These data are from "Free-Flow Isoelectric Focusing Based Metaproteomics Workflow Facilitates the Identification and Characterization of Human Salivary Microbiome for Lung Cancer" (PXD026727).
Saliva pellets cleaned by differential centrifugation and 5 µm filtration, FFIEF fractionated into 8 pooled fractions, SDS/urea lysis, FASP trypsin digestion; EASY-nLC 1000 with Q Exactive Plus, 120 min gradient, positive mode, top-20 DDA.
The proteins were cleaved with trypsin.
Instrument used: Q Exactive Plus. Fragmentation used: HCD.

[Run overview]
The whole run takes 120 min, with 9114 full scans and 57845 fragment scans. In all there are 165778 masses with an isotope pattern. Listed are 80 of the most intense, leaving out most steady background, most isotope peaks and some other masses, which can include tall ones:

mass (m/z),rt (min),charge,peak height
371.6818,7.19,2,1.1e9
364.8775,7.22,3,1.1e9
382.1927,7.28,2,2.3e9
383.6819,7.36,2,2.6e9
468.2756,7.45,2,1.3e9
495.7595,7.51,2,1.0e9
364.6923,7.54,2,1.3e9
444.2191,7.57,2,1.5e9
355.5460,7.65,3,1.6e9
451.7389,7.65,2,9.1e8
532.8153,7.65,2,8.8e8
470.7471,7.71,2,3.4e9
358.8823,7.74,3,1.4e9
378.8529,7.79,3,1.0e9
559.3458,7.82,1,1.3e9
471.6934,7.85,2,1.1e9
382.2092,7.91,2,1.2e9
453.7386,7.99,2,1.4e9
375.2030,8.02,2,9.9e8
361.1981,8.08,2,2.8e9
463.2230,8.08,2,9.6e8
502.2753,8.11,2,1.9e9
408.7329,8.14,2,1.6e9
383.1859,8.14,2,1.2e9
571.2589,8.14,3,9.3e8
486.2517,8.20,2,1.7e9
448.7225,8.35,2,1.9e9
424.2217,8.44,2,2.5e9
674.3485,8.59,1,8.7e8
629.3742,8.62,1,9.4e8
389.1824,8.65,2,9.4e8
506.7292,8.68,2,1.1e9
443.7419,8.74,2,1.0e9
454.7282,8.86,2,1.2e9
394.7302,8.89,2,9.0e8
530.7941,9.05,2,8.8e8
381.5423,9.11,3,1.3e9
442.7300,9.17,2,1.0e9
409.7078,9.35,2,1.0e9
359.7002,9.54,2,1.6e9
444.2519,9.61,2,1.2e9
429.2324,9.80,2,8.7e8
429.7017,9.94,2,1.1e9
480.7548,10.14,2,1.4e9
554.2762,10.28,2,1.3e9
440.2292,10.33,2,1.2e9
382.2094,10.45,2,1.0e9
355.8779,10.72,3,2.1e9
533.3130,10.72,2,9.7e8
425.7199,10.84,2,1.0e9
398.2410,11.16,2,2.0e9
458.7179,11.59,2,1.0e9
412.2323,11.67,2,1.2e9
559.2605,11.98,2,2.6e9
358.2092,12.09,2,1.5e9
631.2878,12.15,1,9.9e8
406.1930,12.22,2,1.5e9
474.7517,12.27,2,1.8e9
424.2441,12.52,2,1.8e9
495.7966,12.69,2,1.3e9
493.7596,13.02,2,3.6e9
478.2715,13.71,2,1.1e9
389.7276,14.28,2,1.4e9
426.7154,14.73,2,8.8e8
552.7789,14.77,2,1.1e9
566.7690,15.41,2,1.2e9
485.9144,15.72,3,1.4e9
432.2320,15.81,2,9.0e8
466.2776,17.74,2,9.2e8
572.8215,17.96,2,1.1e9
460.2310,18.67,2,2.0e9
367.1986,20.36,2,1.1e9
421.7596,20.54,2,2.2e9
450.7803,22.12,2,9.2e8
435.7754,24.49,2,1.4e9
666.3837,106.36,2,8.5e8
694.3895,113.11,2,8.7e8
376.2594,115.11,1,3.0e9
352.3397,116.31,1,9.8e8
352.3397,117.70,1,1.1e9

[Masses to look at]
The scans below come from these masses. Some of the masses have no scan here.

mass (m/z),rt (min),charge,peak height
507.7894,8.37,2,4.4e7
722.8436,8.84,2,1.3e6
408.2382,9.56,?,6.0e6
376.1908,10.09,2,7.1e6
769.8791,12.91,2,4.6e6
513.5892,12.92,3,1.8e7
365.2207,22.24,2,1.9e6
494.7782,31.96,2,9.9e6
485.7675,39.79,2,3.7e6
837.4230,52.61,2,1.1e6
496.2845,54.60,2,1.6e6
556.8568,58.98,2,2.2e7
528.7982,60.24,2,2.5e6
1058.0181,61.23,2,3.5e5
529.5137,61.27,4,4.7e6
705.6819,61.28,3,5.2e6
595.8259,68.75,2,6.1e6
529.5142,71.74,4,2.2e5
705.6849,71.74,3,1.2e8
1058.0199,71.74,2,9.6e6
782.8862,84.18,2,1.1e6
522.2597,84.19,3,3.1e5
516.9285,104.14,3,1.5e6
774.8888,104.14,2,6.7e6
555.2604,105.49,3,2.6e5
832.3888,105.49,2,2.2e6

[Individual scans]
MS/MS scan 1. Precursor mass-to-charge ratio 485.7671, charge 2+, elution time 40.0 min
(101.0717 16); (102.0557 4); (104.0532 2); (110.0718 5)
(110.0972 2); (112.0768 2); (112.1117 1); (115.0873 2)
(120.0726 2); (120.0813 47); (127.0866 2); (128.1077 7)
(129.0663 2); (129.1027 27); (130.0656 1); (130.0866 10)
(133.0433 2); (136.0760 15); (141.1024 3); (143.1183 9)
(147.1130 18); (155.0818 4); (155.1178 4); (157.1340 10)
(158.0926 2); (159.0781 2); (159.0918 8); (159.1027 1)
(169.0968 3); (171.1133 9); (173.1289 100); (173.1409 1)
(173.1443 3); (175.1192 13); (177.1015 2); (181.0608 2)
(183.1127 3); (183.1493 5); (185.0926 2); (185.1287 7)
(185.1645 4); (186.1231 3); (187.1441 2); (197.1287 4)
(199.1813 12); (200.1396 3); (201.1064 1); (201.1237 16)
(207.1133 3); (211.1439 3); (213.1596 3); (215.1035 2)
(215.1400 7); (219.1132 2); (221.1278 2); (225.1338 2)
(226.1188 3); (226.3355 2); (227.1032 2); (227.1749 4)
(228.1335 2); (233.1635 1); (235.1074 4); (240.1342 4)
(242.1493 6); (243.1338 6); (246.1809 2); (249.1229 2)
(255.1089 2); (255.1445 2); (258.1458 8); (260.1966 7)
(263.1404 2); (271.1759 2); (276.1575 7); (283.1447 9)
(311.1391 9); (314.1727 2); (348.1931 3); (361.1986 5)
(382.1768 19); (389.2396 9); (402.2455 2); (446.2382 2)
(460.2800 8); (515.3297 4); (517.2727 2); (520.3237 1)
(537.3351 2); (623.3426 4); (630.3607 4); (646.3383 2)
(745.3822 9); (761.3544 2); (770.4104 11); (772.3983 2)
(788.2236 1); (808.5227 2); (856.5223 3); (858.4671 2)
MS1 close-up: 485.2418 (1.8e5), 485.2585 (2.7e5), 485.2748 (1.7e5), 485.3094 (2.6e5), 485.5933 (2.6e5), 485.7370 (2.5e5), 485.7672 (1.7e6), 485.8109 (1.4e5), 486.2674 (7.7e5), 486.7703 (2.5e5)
Explained peaks: y1+ (147.11); y2+ (276.16); y3+ (389.24); y4+ (460.28); y5+ (623.34); y6+ (770.41); b2+ (201.12); b3+ (348.19); y1-H2O+ (129.10); y1-NH3+ (130.09); y2-H2O+ (258.15); b2-H2O+ (183.11); a2+ (173.13); int(AL-CO) (157.13); int(AL) (185.13); int(YA-CO) (207.11); int(LE-CO) (215.14); int(YA) (235.11); int(LE) (243.13); int(FY-CO) (283.14); int(FY) (311.14); int(ALE) (314.17); int(FYA) (382.18); E immonium (102.06); F immonium (120.08); Y immonium (136.08)
Match: TVFYALEK
Reliability: firm

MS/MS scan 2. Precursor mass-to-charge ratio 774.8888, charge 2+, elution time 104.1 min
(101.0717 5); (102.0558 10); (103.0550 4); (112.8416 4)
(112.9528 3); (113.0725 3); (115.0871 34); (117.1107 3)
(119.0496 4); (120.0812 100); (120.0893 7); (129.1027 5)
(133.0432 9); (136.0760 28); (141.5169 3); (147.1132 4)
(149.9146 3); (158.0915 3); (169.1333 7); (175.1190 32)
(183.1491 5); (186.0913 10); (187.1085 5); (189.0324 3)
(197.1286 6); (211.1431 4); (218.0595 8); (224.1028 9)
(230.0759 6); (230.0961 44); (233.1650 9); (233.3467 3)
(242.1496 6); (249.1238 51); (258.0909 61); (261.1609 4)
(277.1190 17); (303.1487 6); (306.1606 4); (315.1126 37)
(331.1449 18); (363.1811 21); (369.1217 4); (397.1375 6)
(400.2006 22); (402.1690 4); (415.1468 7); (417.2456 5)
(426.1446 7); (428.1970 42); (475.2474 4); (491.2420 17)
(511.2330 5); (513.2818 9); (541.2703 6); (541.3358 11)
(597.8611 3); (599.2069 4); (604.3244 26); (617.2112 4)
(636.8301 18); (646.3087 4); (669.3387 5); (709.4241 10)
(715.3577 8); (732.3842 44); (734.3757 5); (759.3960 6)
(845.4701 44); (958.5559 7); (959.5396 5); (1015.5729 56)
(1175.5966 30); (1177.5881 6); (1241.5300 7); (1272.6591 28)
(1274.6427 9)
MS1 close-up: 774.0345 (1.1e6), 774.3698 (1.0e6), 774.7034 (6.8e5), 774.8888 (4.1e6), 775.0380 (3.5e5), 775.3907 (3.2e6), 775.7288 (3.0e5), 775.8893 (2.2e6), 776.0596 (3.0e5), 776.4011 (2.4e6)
Explained peaks: y1+ (175.12); y2+ (306.16); y3+ (363.18); y4+ (491.24); y5+ (604.32); y6+ (732.38); y7+ (845.47); y8+ (958.56); y9+ (1015.57); y10+ (1175.60); y11+ (1272.66); y11++ (636.83); b2+ (277.12); y1-NH3+ (158.09); y6-NH3+ (715.36); a2+ (249.12); int(QG) (186.09); int(C[Carbamidomethyl]G) (218.06); int(PC[Carbamidomethyl]-CO) (230.10); int(IQ) (242.15); int(PC[Carbamidomethyl]) (258.09); int(PC[Carbamidomethyl]G) (315.11); int(C[Carbamidomethyl]GL) (331.14); int(PC[Carbamidomethyl]GL) (428.20); int(PC[Carbamidomethyl]GLIQ) (669.34); Q immonium (101.07); E immonium (102.06); F immonium (120.08); C(cam) immonium (133.04)
Match: FEPC[Carbamidomethyl]GLIQLQGMR
Reliability: firm

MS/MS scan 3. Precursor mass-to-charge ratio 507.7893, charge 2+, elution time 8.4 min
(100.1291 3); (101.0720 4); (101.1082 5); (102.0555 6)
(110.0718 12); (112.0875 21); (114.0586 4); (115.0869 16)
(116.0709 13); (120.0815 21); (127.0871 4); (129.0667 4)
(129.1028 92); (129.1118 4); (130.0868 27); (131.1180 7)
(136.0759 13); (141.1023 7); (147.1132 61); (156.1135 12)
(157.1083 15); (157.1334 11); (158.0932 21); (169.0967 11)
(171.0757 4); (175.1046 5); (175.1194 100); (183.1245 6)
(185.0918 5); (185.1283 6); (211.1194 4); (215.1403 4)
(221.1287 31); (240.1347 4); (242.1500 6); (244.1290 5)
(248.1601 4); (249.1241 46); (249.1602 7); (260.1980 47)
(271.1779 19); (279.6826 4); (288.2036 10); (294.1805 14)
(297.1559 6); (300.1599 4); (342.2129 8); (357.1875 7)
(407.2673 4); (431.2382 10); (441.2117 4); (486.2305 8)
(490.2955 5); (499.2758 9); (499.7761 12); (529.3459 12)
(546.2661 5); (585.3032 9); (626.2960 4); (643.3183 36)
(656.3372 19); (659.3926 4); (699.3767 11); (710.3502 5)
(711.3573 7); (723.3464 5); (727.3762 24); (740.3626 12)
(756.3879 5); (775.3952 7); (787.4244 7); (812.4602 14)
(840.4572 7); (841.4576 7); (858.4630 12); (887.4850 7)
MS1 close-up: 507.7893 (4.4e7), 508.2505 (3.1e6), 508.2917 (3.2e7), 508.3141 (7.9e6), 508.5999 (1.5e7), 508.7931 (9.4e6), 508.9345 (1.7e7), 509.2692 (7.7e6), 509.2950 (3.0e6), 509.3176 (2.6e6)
Explained peaks: y1+ (175.12); y2+ (288.20); y5+ (529.35); y7+ (787.42); y8+ (858.46); b3+ (357.19); b4+ (486.23); b5+ (585.30); b6+ (656.34); b7+ (727.38); b8+ (840.46); y1-H2O+ (157.11); y1-NH3+ (158.09); y2-NH3+ (271.18); y3-NH3+ (342.21); b2-NH3+ (211.12); b7-NH3+ (710.35); a1+ (129.11); a7+ (699.38); a8+ (812.46); p-NH3++ (499.28); int(VAA) (242.15); int(EVA) (300.16); E immonium (102.06); R-NH3 immonium (112.09); b8+ 13C (841.46)
Match: RAEEVAALR
Reliability: firm

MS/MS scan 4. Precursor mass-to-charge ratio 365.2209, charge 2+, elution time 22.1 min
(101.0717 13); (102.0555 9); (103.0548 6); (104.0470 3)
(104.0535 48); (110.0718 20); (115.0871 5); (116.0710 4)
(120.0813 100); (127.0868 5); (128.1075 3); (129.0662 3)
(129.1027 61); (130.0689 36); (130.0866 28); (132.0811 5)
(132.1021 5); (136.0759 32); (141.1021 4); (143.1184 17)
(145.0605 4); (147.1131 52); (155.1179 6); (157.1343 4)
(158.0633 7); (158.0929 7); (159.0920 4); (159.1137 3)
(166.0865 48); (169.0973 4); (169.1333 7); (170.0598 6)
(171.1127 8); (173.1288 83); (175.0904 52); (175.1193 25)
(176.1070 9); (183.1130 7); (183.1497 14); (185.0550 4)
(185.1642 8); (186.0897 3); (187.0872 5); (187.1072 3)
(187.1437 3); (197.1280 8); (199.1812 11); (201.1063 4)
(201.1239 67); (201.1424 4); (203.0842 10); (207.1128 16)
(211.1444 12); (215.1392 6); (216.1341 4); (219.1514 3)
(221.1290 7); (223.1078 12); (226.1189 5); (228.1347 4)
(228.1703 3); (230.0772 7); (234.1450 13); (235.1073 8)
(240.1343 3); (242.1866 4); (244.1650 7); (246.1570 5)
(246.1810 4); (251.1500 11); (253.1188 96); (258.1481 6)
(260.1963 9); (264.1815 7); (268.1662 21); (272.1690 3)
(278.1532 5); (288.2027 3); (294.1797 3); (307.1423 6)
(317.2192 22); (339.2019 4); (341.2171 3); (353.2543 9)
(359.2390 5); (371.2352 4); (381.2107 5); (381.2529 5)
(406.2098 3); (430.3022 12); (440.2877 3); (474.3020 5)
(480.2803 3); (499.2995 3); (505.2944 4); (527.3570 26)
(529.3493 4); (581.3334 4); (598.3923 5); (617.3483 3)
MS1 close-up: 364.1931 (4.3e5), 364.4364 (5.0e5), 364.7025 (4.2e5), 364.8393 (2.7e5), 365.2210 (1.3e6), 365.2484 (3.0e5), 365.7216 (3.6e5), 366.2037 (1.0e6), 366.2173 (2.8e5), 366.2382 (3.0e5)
Explained peaks: y1+ (147.11); y2+ (260.20); y3+ (317.22); y4+ (430.30); y5+ (527.36); y5++ (264.18); y6+ (598.39); b2+ (203.08); y1-H2O+ (129.10); y1-NH3+ (130.09); y2-H2O+ (242.19); a2+ (175.09); int(PIG) (268.17); int(APIG) (339.20); int(PIGL) (381.25); M immonium (104.05)
Match: MAPIGLK
Reliability: firm

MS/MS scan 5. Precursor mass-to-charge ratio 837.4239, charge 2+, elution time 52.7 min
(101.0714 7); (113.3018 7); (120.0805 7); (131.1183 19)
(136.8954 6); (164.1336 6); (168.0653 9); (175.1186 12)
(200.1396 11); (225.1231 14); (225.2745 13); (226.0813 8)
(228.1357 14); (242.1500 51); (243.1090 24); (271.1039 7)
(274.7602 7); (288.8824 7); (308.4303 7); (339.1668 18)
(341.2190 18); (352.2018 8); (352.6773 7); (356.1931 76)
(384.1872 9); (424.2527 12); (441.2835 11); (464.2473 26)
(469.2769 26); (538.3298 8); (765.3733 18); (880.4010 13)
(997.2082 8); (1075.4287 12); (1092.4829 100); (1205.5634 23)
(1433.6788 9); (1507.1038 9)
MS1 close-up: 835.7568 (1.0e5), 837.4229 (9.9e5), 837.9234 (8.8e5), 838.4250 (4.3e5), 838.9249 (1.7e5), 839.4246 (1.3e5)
Explained peaks: y1+ (175.12); y4+ (464.25); y7+ (765.37); y8+ (880.40); y10+ (1092.48); y11+ (1205.56); b2+ (242.15); b3+ (356.19); b4+ (469.28); b2-NH3+ (225.12); b3-NH3+ (339.17); a4+ (441.28); int(NL-CO) (200.14); int(NL) (228.14); int(QN) (243.11); int(NLL) (341.22); Q immonium (101.07)
Match: IQNLLPDDSVDSTTR
Reliability: firm

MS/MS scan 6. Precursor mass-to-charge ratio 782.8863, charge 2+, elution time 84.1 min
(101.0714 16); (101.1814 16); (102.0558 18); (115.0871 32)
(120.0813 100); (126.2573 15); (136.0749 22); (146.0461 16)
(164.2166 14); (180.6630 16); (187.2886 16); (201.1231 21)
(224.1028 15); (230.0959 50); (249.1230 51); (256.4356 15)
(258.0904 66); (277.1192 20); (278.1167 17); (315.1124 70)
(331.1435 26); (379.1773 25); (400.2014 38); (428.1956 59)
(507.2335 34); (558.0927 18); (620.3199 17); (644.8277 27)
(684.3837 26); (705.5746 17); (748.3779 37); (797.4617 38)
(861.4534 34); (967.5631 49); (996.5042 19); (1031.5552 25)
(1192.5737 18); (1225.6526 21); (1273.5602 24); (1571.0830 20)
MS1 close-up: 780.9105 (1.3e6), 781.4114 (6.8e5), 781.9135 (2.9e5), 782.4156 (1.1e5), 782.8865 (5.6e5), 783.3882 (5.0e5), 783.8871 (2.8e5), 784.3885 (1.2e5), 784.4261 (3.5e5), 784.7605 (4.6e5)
Compared with scan 2, the neutral mass is about 16.00 Da heavier. The peaks in common include scan 2's b2+. Shifted by that mass: that scan's y3+ to 379.18, y4+ to 507.23, y5+ to 620.32, y6+ to 748.38, y7+ to 861.45.
Explained peaks: y3+ (379.18); y4+ (507.23); y5+ (620.32); y6+ (748.38); y7+ (861.45); y9+ (1031.56); y11++ (644.83); b2+ (277.12); y6-CH4SO+ (684.38); y7-CH4SO+ (797.46); y9-CH4SO+ (967.56); a2+ (249.12); int(PC[Carbamidomethyl]G) (315.11); int(C[Carbamidomethyl]GL) (331.14); int(PC[Carbamidomethyl]GL) (428.20); Q immonium (101.07); E immonium (102.06); F immonium (120.08)
Match: FEPC[Carbamidomethyl]GLIQLQGM[Oxidation]R
Reliability: firm

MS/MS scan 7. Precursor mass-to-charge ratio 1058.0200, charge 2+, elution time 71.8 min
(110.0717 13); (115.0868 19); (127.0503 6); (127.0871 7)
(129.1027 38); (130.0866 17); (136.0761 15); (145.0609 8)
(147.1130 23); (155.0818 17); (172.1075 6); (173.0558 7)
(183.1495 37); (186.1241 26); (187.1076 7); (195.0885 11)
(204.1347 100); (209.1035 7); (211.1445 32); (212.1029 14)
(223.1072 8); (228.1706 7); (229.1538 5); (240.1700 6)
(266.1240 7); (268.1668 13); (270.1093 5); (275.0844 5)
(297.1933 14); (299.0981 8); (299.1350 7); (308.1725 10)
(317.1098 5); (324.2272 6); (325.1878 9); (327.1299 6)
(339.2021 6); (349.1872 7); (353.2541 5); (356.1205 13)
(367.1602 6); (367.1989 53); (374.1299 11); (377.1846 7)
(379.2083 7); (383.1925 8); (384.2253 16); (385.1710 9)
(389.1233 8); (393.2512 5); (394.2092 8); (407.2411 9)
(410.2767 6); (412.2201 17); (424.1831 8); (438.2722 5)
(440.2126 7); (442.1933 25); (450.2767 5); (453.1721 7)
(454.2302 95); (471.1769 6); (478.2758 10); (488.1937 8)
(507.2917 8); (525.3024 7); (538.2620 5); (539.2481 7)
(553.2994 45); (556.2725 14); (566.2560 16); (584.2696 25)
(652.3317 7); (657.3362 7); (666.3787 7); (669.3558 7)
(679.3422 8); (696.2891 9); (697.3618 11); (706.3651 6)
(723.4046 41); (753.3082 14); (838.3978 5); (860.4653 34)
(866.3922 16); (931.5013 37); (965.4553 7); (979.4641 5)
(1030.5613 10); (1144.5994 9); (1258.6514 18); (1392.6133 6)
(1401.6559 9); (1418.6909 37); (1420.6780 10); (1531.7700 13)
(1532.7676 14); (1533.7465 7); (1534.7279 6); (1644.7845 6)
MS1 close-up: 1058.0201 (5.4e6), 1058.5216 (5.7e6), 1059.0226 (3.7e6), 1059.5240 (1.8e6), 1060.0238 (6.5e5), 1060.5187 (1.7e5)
Explained peaks: y1+ (147.11); y2+ (204.13); y3+ (367.20); y4+ (454.23); y5+ (553.30); y6+ (666.38); y7+ (723.40); y8+ (860.47); y9+ (931.50); y10+ (1030.56); y11+ (1144.60); y12+ (1258.65); y13+ (1418.69); y14+ (1531.77); b2+ (173.06); b4+ (317.11); b5+ (374.13); b6+ (471.18); b7+ (584.27); b8+ (697.36); y1-H2O+ (129.10); y1-NH3+ (130.09); y2-H2O+ (186.12); y2-NH3+ (187.11); y3-H2O+ (349.19); y13-NH3+ (1401.66); b4-H2O+ (299.10); b5-H2O+ (356.12); b6-H2O+ (453.17); b7-H2O+ (566.26); b8-H2O+ (679.34); b17-NH3+ (1644.78); a2+ (145.06); a7+ (556.27); a8+ (669.36); int(GP-CO) (127.09); int(GP) (155.08); int(PL-CO) (183.15); int(HG) (195.09); int(AH) (209.10); int(PL) (211.14); int(GGP) (212.10); int(AHG) (266.12); int(GPL) (268.17); int(C[Carbamidomethyl]N) (275.08); int(SGGP) (299.14); int(VAH) (308.17); int(PLL) (324.23); int(GGPL) (325.19); int(AHGI) (379.21); int(C[Carbamidomethyl]NN) (389.12); int(HGIV) (407.24); int(C[Carbamidomethyl]NNV) (488.19); H immonium (110.07); Y immonium (136.08); y14+ 13C (1532.77); y14+ 13C2 (1533.75); y14+ 13C3 (1534.73)
Match: GDSGGPLLC[Carbamidomethyl]NNVAHGIVSYGK
Reliability: firm

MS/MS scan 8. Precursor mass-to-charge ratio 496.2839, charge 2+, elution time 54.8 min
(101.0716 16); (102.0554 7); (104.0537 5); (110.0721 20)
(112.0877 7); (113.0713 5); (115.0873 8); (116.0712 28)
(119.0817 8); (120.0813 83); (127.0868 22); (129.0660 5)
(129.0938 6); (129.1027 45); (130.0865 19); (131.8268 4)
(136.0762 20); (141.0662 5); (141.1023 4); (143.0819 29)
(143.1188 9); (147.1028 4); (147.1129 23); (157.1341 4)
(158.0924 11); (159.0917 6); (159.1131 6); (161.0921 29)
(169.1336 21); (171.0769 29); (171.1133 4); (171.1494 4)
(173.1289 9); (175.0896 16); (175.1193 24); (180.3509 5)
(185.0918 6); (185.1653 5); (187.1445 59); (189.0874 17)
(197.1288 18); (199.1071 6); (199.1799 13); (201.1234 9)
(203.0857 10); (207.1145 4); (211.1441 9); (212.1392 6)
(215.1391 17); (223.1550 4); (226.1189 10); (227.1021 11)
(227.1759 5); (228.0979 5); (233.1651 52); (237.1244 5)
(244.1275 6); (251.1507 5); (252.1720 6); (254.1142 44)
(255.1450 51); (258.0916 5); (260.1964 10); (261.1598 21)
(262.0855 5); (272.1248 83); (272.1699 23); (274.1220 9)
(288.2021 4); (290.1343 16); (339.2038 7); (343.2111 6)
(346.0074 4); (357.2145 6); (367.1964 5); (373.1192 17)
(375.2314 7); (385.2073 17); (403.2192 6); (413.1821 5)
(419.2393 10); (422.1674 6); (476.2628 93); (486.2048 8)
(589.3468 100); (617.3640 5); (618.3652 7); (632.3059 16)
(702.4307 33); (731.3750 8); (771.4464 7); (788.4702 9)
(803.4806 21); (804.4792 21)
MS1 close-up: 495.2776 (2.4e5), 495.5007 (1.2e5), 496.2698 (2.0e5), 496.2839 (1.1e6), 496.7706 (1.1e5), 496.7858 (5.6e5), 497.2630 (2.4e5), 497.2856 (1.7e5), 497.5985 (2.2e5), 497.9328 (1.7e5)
Explained peaks: y1+ (175.12); y2+ (272.17); y3+ (419.24); y4+ (476.26); y5+ (589.35); y6+ (702.43); y7+ (803.48); b2+ (189.09); b3+ (290.13); b4+ (403.22); y1-NH3+ (158.09); y2-NH3+ (255.15); b2-H2O+ (171.08); b3-H2O+ (272.12); b4-H2O+ (385.21); a2+ (161.09); int(IG-CO) (143.12); int(IG) (171.11); int(TI-CO) (187.14); int(TI-H2O) (197.13); int(II-CO) (199.18); int(TI) (215.14); int(II) (227.18); R-NH3 immonium (112.09); F immonium (120.08); y7+ 13C (804.48)
Match: STTIIGFPR
Reliability: firm

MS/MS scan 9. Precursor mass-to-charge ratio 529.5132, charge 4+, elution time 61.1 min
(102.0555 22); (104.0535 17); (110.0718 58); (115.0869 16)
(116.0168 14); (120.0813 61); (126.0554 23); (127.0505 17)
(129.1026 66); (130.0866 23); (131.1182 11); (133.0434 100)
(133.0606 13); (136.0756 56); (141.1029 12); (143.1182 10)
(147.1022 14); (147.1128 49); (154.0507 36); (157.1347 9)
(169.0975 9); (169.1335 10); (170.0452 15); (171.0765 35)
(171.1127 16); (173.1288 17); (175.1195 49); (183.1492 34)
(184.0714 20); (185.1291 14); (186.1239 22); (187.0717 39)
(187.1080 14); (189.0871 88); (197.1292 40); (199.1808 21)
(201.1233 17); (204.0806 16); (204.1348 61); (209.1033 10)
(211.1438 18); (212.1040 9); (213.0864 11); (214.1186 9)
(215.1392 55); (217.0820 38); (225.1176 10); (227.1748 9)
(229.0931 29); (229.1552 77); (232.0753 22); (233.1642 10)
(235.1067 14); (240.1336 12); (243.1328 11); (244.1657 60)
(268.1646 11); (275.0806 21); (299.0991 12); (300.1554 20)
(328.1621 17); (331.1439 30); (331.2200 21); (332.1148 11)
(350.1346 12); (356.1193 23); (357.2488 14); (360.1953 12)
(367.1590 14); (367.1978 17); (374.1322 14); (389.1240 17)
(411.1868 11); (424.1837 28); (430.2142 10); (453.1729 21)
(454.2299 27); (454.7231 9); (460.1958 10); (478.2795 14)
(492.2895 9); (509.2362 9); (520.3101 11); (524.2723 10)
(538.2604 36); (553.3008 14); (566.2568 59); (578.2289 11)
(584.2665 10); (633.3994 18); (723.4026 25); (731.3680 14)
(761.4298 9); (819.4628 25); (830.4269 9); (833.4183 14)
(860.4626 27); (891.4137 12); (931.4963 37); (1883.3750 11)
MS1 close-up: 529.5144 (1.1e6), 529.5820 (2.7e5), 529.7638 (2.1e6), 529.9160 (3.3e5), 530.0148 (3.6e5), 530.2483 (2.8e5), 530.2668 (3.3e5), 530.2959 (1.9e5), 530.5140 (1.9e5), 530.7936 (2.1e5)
The same neutral mass as scan 7, in a different charge state, but 11 min earlier. Recurring here: scan 7's y1+, y2+, y3+, y4+, y5+, y7+, y8+ and y9+.
Explained peaks: y1+ (147.11); y2+ (204.13); y3+ (367.20); y4+ (454.23); y5+ (553.30); y7+ (723.40); y8+ (860.46); y9+ (931.50); b5+ (374.13); b7+ (584.27); y1-H2O+ (129.10); y1-NH3+ (130.09); y2-H2O+ (186.12); y2-NH3+ (187.11); b4-H2O+ (299.10); b5-H2O+ (356.12); b6-H2O+ (453.17); b7-H2O+ (566.26); int(GGP) (212.10); int(GPL) (268.16); int(NNV) (328.16); int(C[Carbamidomethyl]NN) (389.12); H immonium (110.07); C(cam) immonium (133.04); Y immonium (136.08)
Match: GDSGGPLLC[Carbamidomethyl]NNVAHGIVSYGK
Reliability: firm

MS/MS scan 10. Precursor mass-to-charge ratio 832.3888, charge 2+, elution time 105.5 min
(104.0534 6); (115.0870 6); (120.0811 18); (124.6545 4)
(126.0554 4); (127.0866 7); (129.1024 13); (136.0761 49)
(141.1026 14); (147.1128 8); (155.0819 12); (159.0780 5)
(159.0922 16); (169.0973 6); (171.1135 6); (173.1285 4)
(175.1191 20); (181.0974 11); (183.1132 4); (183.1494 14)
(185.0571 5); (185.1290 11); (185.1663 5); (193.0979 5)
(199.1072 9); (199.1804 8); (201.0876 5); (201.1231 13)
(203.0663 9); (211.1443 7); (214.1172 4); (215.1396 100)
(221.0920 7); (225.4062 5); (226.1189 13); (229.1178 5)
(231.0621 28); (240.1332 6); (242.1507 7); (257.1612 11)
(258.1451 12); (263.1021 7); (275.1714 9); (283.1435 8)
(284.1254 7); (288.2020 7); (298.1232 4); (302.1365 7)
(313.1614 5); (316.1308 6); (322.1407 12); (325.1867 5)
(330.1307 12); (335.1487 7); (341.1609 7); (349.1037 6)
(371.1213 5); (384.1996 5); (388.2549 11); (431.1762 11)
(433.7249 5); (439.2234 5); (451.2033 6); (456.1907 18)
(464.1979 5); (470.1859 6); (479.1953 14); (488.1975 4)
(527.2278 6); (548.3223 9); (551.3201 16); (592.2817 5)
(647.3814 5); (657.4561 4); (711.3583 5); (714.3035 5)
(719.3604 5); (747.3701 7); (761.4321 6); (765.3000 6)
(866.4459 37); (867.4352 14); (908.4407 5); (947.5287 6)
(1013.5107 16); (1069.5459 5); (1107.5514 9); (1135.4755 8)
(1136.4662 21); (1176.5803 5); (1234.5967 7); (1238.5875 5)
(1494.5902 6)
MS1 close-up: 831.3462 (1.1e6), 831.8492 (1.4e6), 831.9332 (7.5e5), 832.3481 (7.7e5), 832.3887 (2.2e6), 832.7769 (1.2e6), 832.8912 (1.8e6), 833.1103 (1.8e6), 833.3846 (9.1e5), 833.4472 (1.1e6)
Explained peaks: y1+ (147.11); y2+ (275.17); y3+ (388.25); y4+ (551.32); y7+ (866.45); y7++ (433.72); y8+ (1013.51); y9+ (1176.58); b2+ (231.06); b3+ (330.13); b4+ (431.18); b5+ (488.20); y1-H2O+ (129.10); y2-H2O+ (257.16); y2-NH3+ (258.15); b5-H2O+ (470.19); a2+ (203.07); a3+ (302.14); int(PSM-H2O) (298.12); int(PSM) (316.13); int(TGY) (322.14); int(PSMY) (479.20); int(PSMYL) (592.28); M immonium (104.05); F immonium (120.08); Y immonium (136.08); y7+ 13C (867.44)
Match: DDVTGYFPSMYLQK
Reliability: firm
Likely co-fragmented peptide: APGWDPLC[Carbamidomethyl]WDEC[Carbamidomethyl]R (2+), giving b2+ (169.10); y1+ (175.12); b3+ (226.12); y2+ (335.15); y3+ (464.20); b5+ (527.23); y5+ (765.30); y8+ (1135.48)

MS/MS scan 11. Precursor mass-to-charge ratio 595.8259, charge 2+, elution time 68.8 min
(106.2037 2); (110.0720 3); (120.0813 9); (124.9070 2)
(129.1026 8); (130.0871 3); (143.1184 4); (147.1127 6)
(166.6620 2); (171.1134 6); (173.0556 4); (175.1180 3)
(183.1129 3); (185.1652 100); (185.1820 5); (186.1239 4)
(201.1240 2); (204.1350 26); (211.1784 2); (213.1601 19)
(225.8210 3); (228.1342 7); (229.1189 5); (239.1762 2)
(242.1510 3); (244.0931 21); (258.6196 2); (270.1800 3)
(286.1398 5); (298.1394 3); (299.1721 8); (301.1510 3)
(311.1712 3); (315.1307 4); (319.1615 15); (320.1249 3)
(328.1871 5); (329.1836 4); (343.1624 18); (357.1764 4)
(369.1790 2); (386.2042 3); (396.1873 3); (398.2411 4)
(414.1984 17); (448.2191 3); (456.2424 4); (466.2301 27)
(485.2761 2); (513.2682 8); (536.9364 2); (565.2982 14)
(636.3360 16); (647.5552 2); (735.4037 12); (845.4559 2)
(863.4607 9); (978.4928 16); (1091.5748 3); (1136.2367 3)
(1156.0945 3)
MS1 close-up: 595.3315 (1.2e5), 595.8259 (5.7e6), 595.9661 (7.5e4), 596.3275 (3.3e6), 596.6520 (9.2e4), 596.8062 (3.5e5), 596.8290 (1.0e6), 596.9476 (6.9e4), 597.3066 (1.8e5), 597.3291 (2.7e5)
Explained peaks: y1+ (147.11); y2+ (204.14); y3+ (319.16); y4+ (466.23); y5+ (565.30); y6+ (636.34); y7+ (735.40); y9+ (863.46); y10+ (978.49); y11+ (1091.57); b2+ (213.16); b3+ (328.19); b5+ (456.24); y1-H2O+ (129.10); y1-NH3+ (130.09); y2-H2O+ (186.12); y3-H2O+ (301.15); y4-H2O+ (448.22); y9-H2O+ (845.46); a2+ (185.17); int(AV-CO) (143.12); int(AV) (171.11); int(DG) (173.06); int(LD-CO) (201.12); int(GAV) (228.13); int(LD) (229.12); int(AVA) (242.15); int(DGA) (244.09); int(VAV) (270.18); int(LDG) (286.14); int(GAVA) (299.17); int(FDG) (320.12); int(DGAV) (343.16); int(LDGA) (357.18); F immonium (120.08)
Match: VLDGAVAVFDGK
Reliability: firm

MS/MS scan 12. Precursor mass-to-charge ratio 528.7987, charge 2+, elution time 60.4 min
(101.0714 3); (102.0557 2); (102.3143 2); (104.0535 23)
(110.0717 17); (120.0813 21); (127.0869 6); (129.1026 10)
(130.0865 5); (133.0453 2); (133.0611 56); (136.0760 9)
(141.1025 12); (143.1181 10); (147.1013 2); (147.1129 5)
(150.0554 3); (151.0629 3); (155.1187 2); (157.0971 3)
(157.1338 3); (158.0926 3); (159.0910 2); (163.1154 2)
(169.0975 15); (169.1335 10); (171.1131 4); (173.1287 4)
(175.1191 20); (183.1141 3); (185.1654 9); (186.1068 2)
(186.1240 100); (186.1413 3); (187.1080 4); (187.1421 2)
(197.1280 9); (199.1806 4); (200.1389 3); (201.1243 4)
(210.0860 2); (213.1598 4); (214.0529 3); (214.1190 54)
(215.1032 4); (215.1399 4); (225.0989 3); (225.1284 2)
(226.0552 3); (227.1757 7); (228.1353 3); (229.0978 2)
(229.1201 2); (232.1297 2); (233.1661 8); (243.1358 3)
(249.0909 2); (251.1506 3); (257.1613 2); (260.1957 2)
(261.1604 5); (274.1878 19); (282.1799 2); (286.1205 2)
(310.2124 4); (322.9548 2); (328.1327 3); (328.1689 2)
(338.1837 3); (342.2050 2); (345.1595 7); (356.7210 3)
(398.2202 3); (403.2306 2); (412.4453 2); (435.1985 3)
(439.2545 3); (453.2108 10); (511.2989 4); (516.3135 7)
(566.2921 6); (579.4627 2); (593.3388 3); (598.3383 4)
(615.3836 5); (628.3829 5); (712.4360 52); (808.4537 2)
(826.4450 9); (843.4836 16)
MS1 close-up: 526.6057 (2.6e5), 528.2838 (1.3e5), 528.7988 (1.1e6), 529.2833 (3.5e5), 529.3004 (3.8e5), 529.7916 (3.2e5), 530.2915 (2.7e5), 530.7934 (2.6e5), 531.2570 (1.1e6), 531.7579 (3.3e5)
Explained peaks: y1+ (175.12); y2+ (274.19); y3+ (403.23); y4+ (516.31); y5+ (615.38); y6+ (712.44); y6++ (356.72); y7+ (843.48); b2+ (214.12); b3+ (345.16); y1-NH3+ (158.09); y2-NH3+ (257.16); y7-NH3+ (826.45); b3-NH3+ (328.13); a2+ (186.12); int(PV-CO) (169.13); int(VL-CO) (185.17); int(PV) (197.13); int(EV-CO) (201.12); int(VL) (213.16); int(LE-CO) (215.14); int(MP) (229.10); int(EV) (229.12); int(LE) (243.14); int(PVL) (310.21); int(VMP) (328.17); int(VLE) (342.21); int(PVLE) (439.25); E immonium (102.06); M immonium (104.05)
Match: NVMPVLEVR
Reliability: firm

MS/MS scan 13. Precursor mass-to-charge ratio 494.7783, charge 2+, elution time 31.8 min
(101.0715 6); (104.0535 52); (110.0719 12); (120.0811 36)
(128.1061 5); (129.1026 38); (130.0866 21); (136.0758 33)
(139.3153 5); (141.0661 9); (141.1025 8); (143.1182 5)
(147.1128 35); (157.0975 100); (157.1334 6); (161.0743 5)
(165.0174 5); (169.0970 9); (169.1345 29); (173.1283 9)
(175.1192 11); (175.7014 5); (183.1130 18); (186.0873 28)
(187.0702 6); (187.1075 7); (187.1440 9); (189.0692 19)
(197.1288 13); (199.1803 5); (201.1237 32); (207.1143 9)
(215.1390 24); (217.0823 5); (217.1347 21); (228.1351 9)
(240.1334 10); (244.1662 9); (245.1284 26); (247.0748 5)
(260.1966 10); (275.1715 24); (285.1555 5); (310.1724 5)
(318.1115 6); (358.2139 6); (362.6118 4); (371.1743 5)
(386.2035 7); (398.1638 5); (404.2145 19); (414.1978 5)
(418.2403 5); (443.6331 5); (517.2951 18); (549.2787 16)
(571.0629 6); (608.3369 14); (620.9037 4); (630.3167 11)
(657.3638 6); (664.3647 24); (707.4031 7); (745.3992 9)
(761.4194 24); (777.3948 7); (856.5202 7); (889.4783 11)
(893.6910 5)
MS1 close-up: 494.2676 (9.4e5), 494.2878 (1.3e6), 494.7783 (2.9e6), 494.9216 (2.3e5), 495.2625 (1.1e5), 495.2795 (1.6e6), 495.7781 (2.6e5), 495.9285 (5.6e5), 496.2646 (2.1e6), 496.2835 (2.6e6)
Explained peaks: y1+ (147.11); y3+ (275.17); y4+ (404.21); y5+ (517.30); y6+ (664.36); y7+ (761.42); y9+ (889.48); b2+ (157.10); b3+ (228.14); y1-NH3+ (130.09); y2-NH3+ (201.12); y4-H2O+ (386.20); a2+ (129.10); int(AP-CO) (141.10); int(AP) (169.10); int(EG) (187.07); int(PF-CO) (217.13); int(PF) (245.13); int(PFI) (358.21); F immonium (120.08)
Match: VGAPFIEGAK
Reliability: firm

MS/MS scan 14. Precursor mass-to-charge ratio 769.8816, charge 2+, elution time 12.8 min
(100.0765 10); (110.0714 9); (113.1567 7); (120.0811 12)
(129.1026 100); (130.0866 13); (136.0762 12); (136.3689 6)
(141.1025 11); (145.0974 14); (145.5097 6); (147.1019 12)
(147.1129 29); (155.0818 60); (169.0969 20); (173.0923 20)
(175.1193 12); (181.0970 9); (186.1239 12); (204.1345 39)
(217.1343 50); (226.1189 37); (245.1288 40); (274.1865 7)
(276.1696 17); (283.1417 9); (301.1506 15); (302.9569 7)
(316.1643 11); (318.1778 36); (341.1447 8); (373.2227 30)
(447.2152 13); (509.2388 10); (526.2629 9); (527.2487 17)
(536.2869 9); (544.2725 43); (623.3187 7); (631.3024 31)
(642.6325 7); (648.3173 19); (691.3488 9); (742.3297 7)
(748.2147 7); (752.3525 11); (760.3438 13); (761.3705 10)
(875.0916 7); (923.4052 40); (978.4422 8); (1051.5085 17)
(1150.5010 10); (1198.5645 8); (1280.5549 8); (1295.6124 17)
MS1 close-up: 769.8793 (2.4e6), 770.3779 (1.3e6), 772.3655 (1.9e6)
Explained peaks: y1+ (147.11); y2+ (204.13); y3+ (318.18); y4+ (447.22); y5+ (544.27); y6+ (631.30); y7+ (760.34); y8+ (923.41); y9+ (1051.51); y9++ (526.26); y10+ (1198.56); y11+ (1295.61); y11++ (648.32); b2+ (173.09); y1-H2O+ (129.10); y1-NH3+ (130.09); y2-H2O+ (186.12); y3-NH3+ (301.15); y5-NH3+ (527.25); y7-H2O+ (742.33); b2-H2O+ (155.08); b3-H2O+ (226.12); b9-NH3+ (978.44); a2+ (145.10); p-NH3++ (761.37); int(AP-CO) (141.10); int(AP) (169.10); int(PF-CO) (217.13); int(PF) (245.13); int(FK) (276.17); int(APF) (316.16); int(PEN) (341.14); int(PFK) (373.22); int(PFKY) (536.29); int(PFKYES) (752.35); F immonium (120.08); Y immonium (136.08)
Match: ATAPFKYESPENGK
Reliability: firm

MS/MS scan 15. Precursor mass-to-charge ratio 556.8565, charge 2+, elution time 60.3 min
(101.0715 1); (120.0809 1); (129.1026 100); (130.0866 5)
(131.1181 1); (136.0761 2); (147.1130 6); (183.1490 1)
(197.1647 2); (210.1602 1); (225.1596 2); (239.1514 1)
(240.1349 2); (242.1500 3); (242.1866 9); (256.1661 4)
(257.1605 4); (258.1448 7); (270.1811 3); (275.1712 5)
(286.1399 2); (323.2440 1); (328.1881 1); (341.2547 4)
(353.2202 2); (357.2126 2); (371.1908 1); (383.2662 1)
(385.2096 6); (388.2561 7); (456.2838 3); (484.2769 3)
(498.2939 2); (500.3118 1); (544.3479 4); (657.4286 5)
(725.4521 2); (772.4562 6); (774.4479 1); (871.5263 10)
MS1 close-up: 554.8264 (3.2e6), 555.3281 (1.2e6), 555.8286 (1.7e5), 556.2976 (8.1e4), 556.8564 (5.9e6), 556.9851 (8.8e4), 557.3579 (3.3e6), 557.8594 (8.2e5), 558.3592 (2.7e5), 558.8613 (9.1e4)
Explained peaks: y1+ (147.11); y2+ (275.17); y3+ (388.26); y5+ (544.35); y6+ (657.43); y7+ (772.46); y8+ (871.53); y9++ (500.31); b2+ (242.19); b3+ (341.25); b4+ (456.28); b7+ (725.45); y1-H2O+ (129.10); y1-NH3+ (130.09); y2-H2O+ (257.16); y2-NH3+ (258.14); b2-NH3+ (225.16); b3-H2O+ (323.24); int(LGV) (270.18); int(DLG) (286.14); int(VDL) (328.19); int(LGVL) (383.27); int(VDLG) (385.21); Q immonium (101.07)
Match: LKVDLGVLQK
Reliability: firm

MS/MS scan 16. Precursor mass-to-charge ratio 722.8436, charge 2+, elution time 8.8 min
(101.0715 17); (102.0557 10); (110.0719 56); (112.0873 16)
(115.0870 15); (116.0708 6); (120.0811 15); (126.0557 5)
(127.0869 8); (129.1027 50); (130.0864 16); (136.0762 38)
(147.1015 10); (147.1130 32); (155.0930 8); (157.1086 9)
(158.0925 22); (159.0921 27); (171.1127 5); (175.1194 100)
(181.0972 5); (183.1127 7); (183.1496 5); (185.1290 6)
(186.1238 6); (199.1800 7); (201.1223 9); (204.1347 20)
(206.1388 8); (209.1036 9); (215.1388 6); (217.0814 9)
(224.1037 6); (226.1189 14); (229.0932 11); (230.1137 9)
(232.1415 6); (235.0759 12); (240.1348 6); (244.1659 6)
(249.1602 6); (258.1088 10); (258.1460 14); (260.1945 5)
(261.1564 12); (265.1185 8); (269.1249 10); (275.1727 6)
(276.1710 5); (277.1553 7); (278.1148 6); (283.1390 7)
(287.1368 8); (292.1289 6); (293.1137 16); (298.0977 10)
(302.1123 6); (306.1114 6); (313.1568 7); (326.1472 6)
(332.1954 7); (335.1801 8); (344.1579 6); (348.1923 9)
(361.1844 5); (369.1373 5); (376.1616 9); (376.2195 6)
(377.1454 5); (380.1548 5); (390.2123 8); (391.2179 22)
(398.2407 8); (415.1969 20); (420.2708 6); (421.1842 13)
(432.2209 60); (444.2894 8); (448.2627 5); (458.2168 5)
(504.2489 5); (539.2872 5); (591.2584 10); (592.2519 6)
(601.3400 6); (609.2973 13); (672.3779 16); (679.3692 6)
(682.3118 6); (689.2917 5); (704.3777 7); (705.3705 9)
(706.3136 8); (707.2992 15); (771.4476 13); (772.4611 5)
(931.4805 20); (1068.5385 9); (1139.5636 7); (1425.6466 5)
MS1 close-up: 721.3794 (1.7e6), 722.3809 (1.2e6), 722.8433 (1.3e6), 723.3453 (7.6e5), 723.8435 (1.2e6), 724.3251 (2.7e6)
Explained peaks: y1+ (175.12); y5+ (601.34); y6+ (672.38); y7+ (771.45); y8+ (931.48); y9+ (1068.54); y10+ (1139.56); b2+ (235.08); b3+ (306.11); b4+ (377.15); y1-H2O+ (157.11); y1-NH3+ (158.09); a3+ (278.11); int(SAA) (230.11); int(AHC[Carbamidomethyl]) (369.14); H immonium (110.07); R-NH3 immonium (112.09); y7+ 13C (772.46)
Match: M[Oxidation]SAAHC[Carbamidomethyl]VANVNVR
Reliability: firm

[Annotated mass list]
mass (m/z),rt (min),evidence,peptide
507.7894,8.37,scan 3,RAEEVAALR
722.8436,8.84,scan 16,M[Oxidation]SAAHC[Carbamidomethyl]VANVNVR
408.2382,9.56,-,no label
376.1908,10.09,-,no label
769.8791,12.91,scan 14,ATAPFKYESPENGK
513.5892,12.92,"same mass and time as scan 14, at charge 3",ATAPFKYESPENGK
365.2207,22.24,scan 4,MAPIGLK
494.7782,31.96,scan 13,VGAPFIEGAK
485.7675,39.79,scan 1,TVFYALEK
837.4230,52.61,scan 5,IQNLLPDDSVDSTTR
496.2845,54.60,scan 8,STTIIGFPR
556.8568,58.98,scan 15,LKVDLGVLQK
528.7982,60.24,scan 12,NVMPVLEVR
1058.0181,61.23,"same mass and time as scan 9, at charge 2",GDSGGPLLC[Carbamidomethyl]NNVAHGIVSYGK
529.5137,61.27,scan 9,GDSGGPLLC[Carbamidomethyl]NNVAHGIVSYGK
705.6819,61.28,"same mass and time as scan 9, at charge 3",GDSGGPLLC[Carbamidomethyl]NNVAHGIVSYGK
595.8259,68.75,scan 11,VLDGAVAVFDGK
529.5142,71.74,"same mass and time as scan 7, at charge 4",GDSGGPLLC[Carbamidomethyl]NNVAHGIVSYGK
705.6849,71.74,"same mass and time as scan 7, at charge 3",GDSGGPLLC[Carbamidomethyl]NNVAHGIVSYGK
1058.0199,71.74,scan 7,GDSGGPLLC[Carbamidomethyl]NNVAHGIVSYGK
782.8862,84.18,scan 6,FEPC[Carbamidomethyl]GLIQLQGM[Oxidation]R
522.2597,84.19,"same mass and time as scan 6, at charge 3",FEPC[Carbamidomethyl]GLIQLQGM[Oxidation]R
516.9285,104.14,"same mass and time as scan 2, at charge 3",FEPC[Carbamidomethyl]GLIQLQGMR
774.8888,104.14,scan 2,FEPC[Carbamidomethyl]GLIQLQGMR
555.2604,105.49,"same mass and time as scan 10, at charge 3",DDVTGYFPSMYLQK
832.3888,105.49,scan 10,DDVTGYFPSMYLQK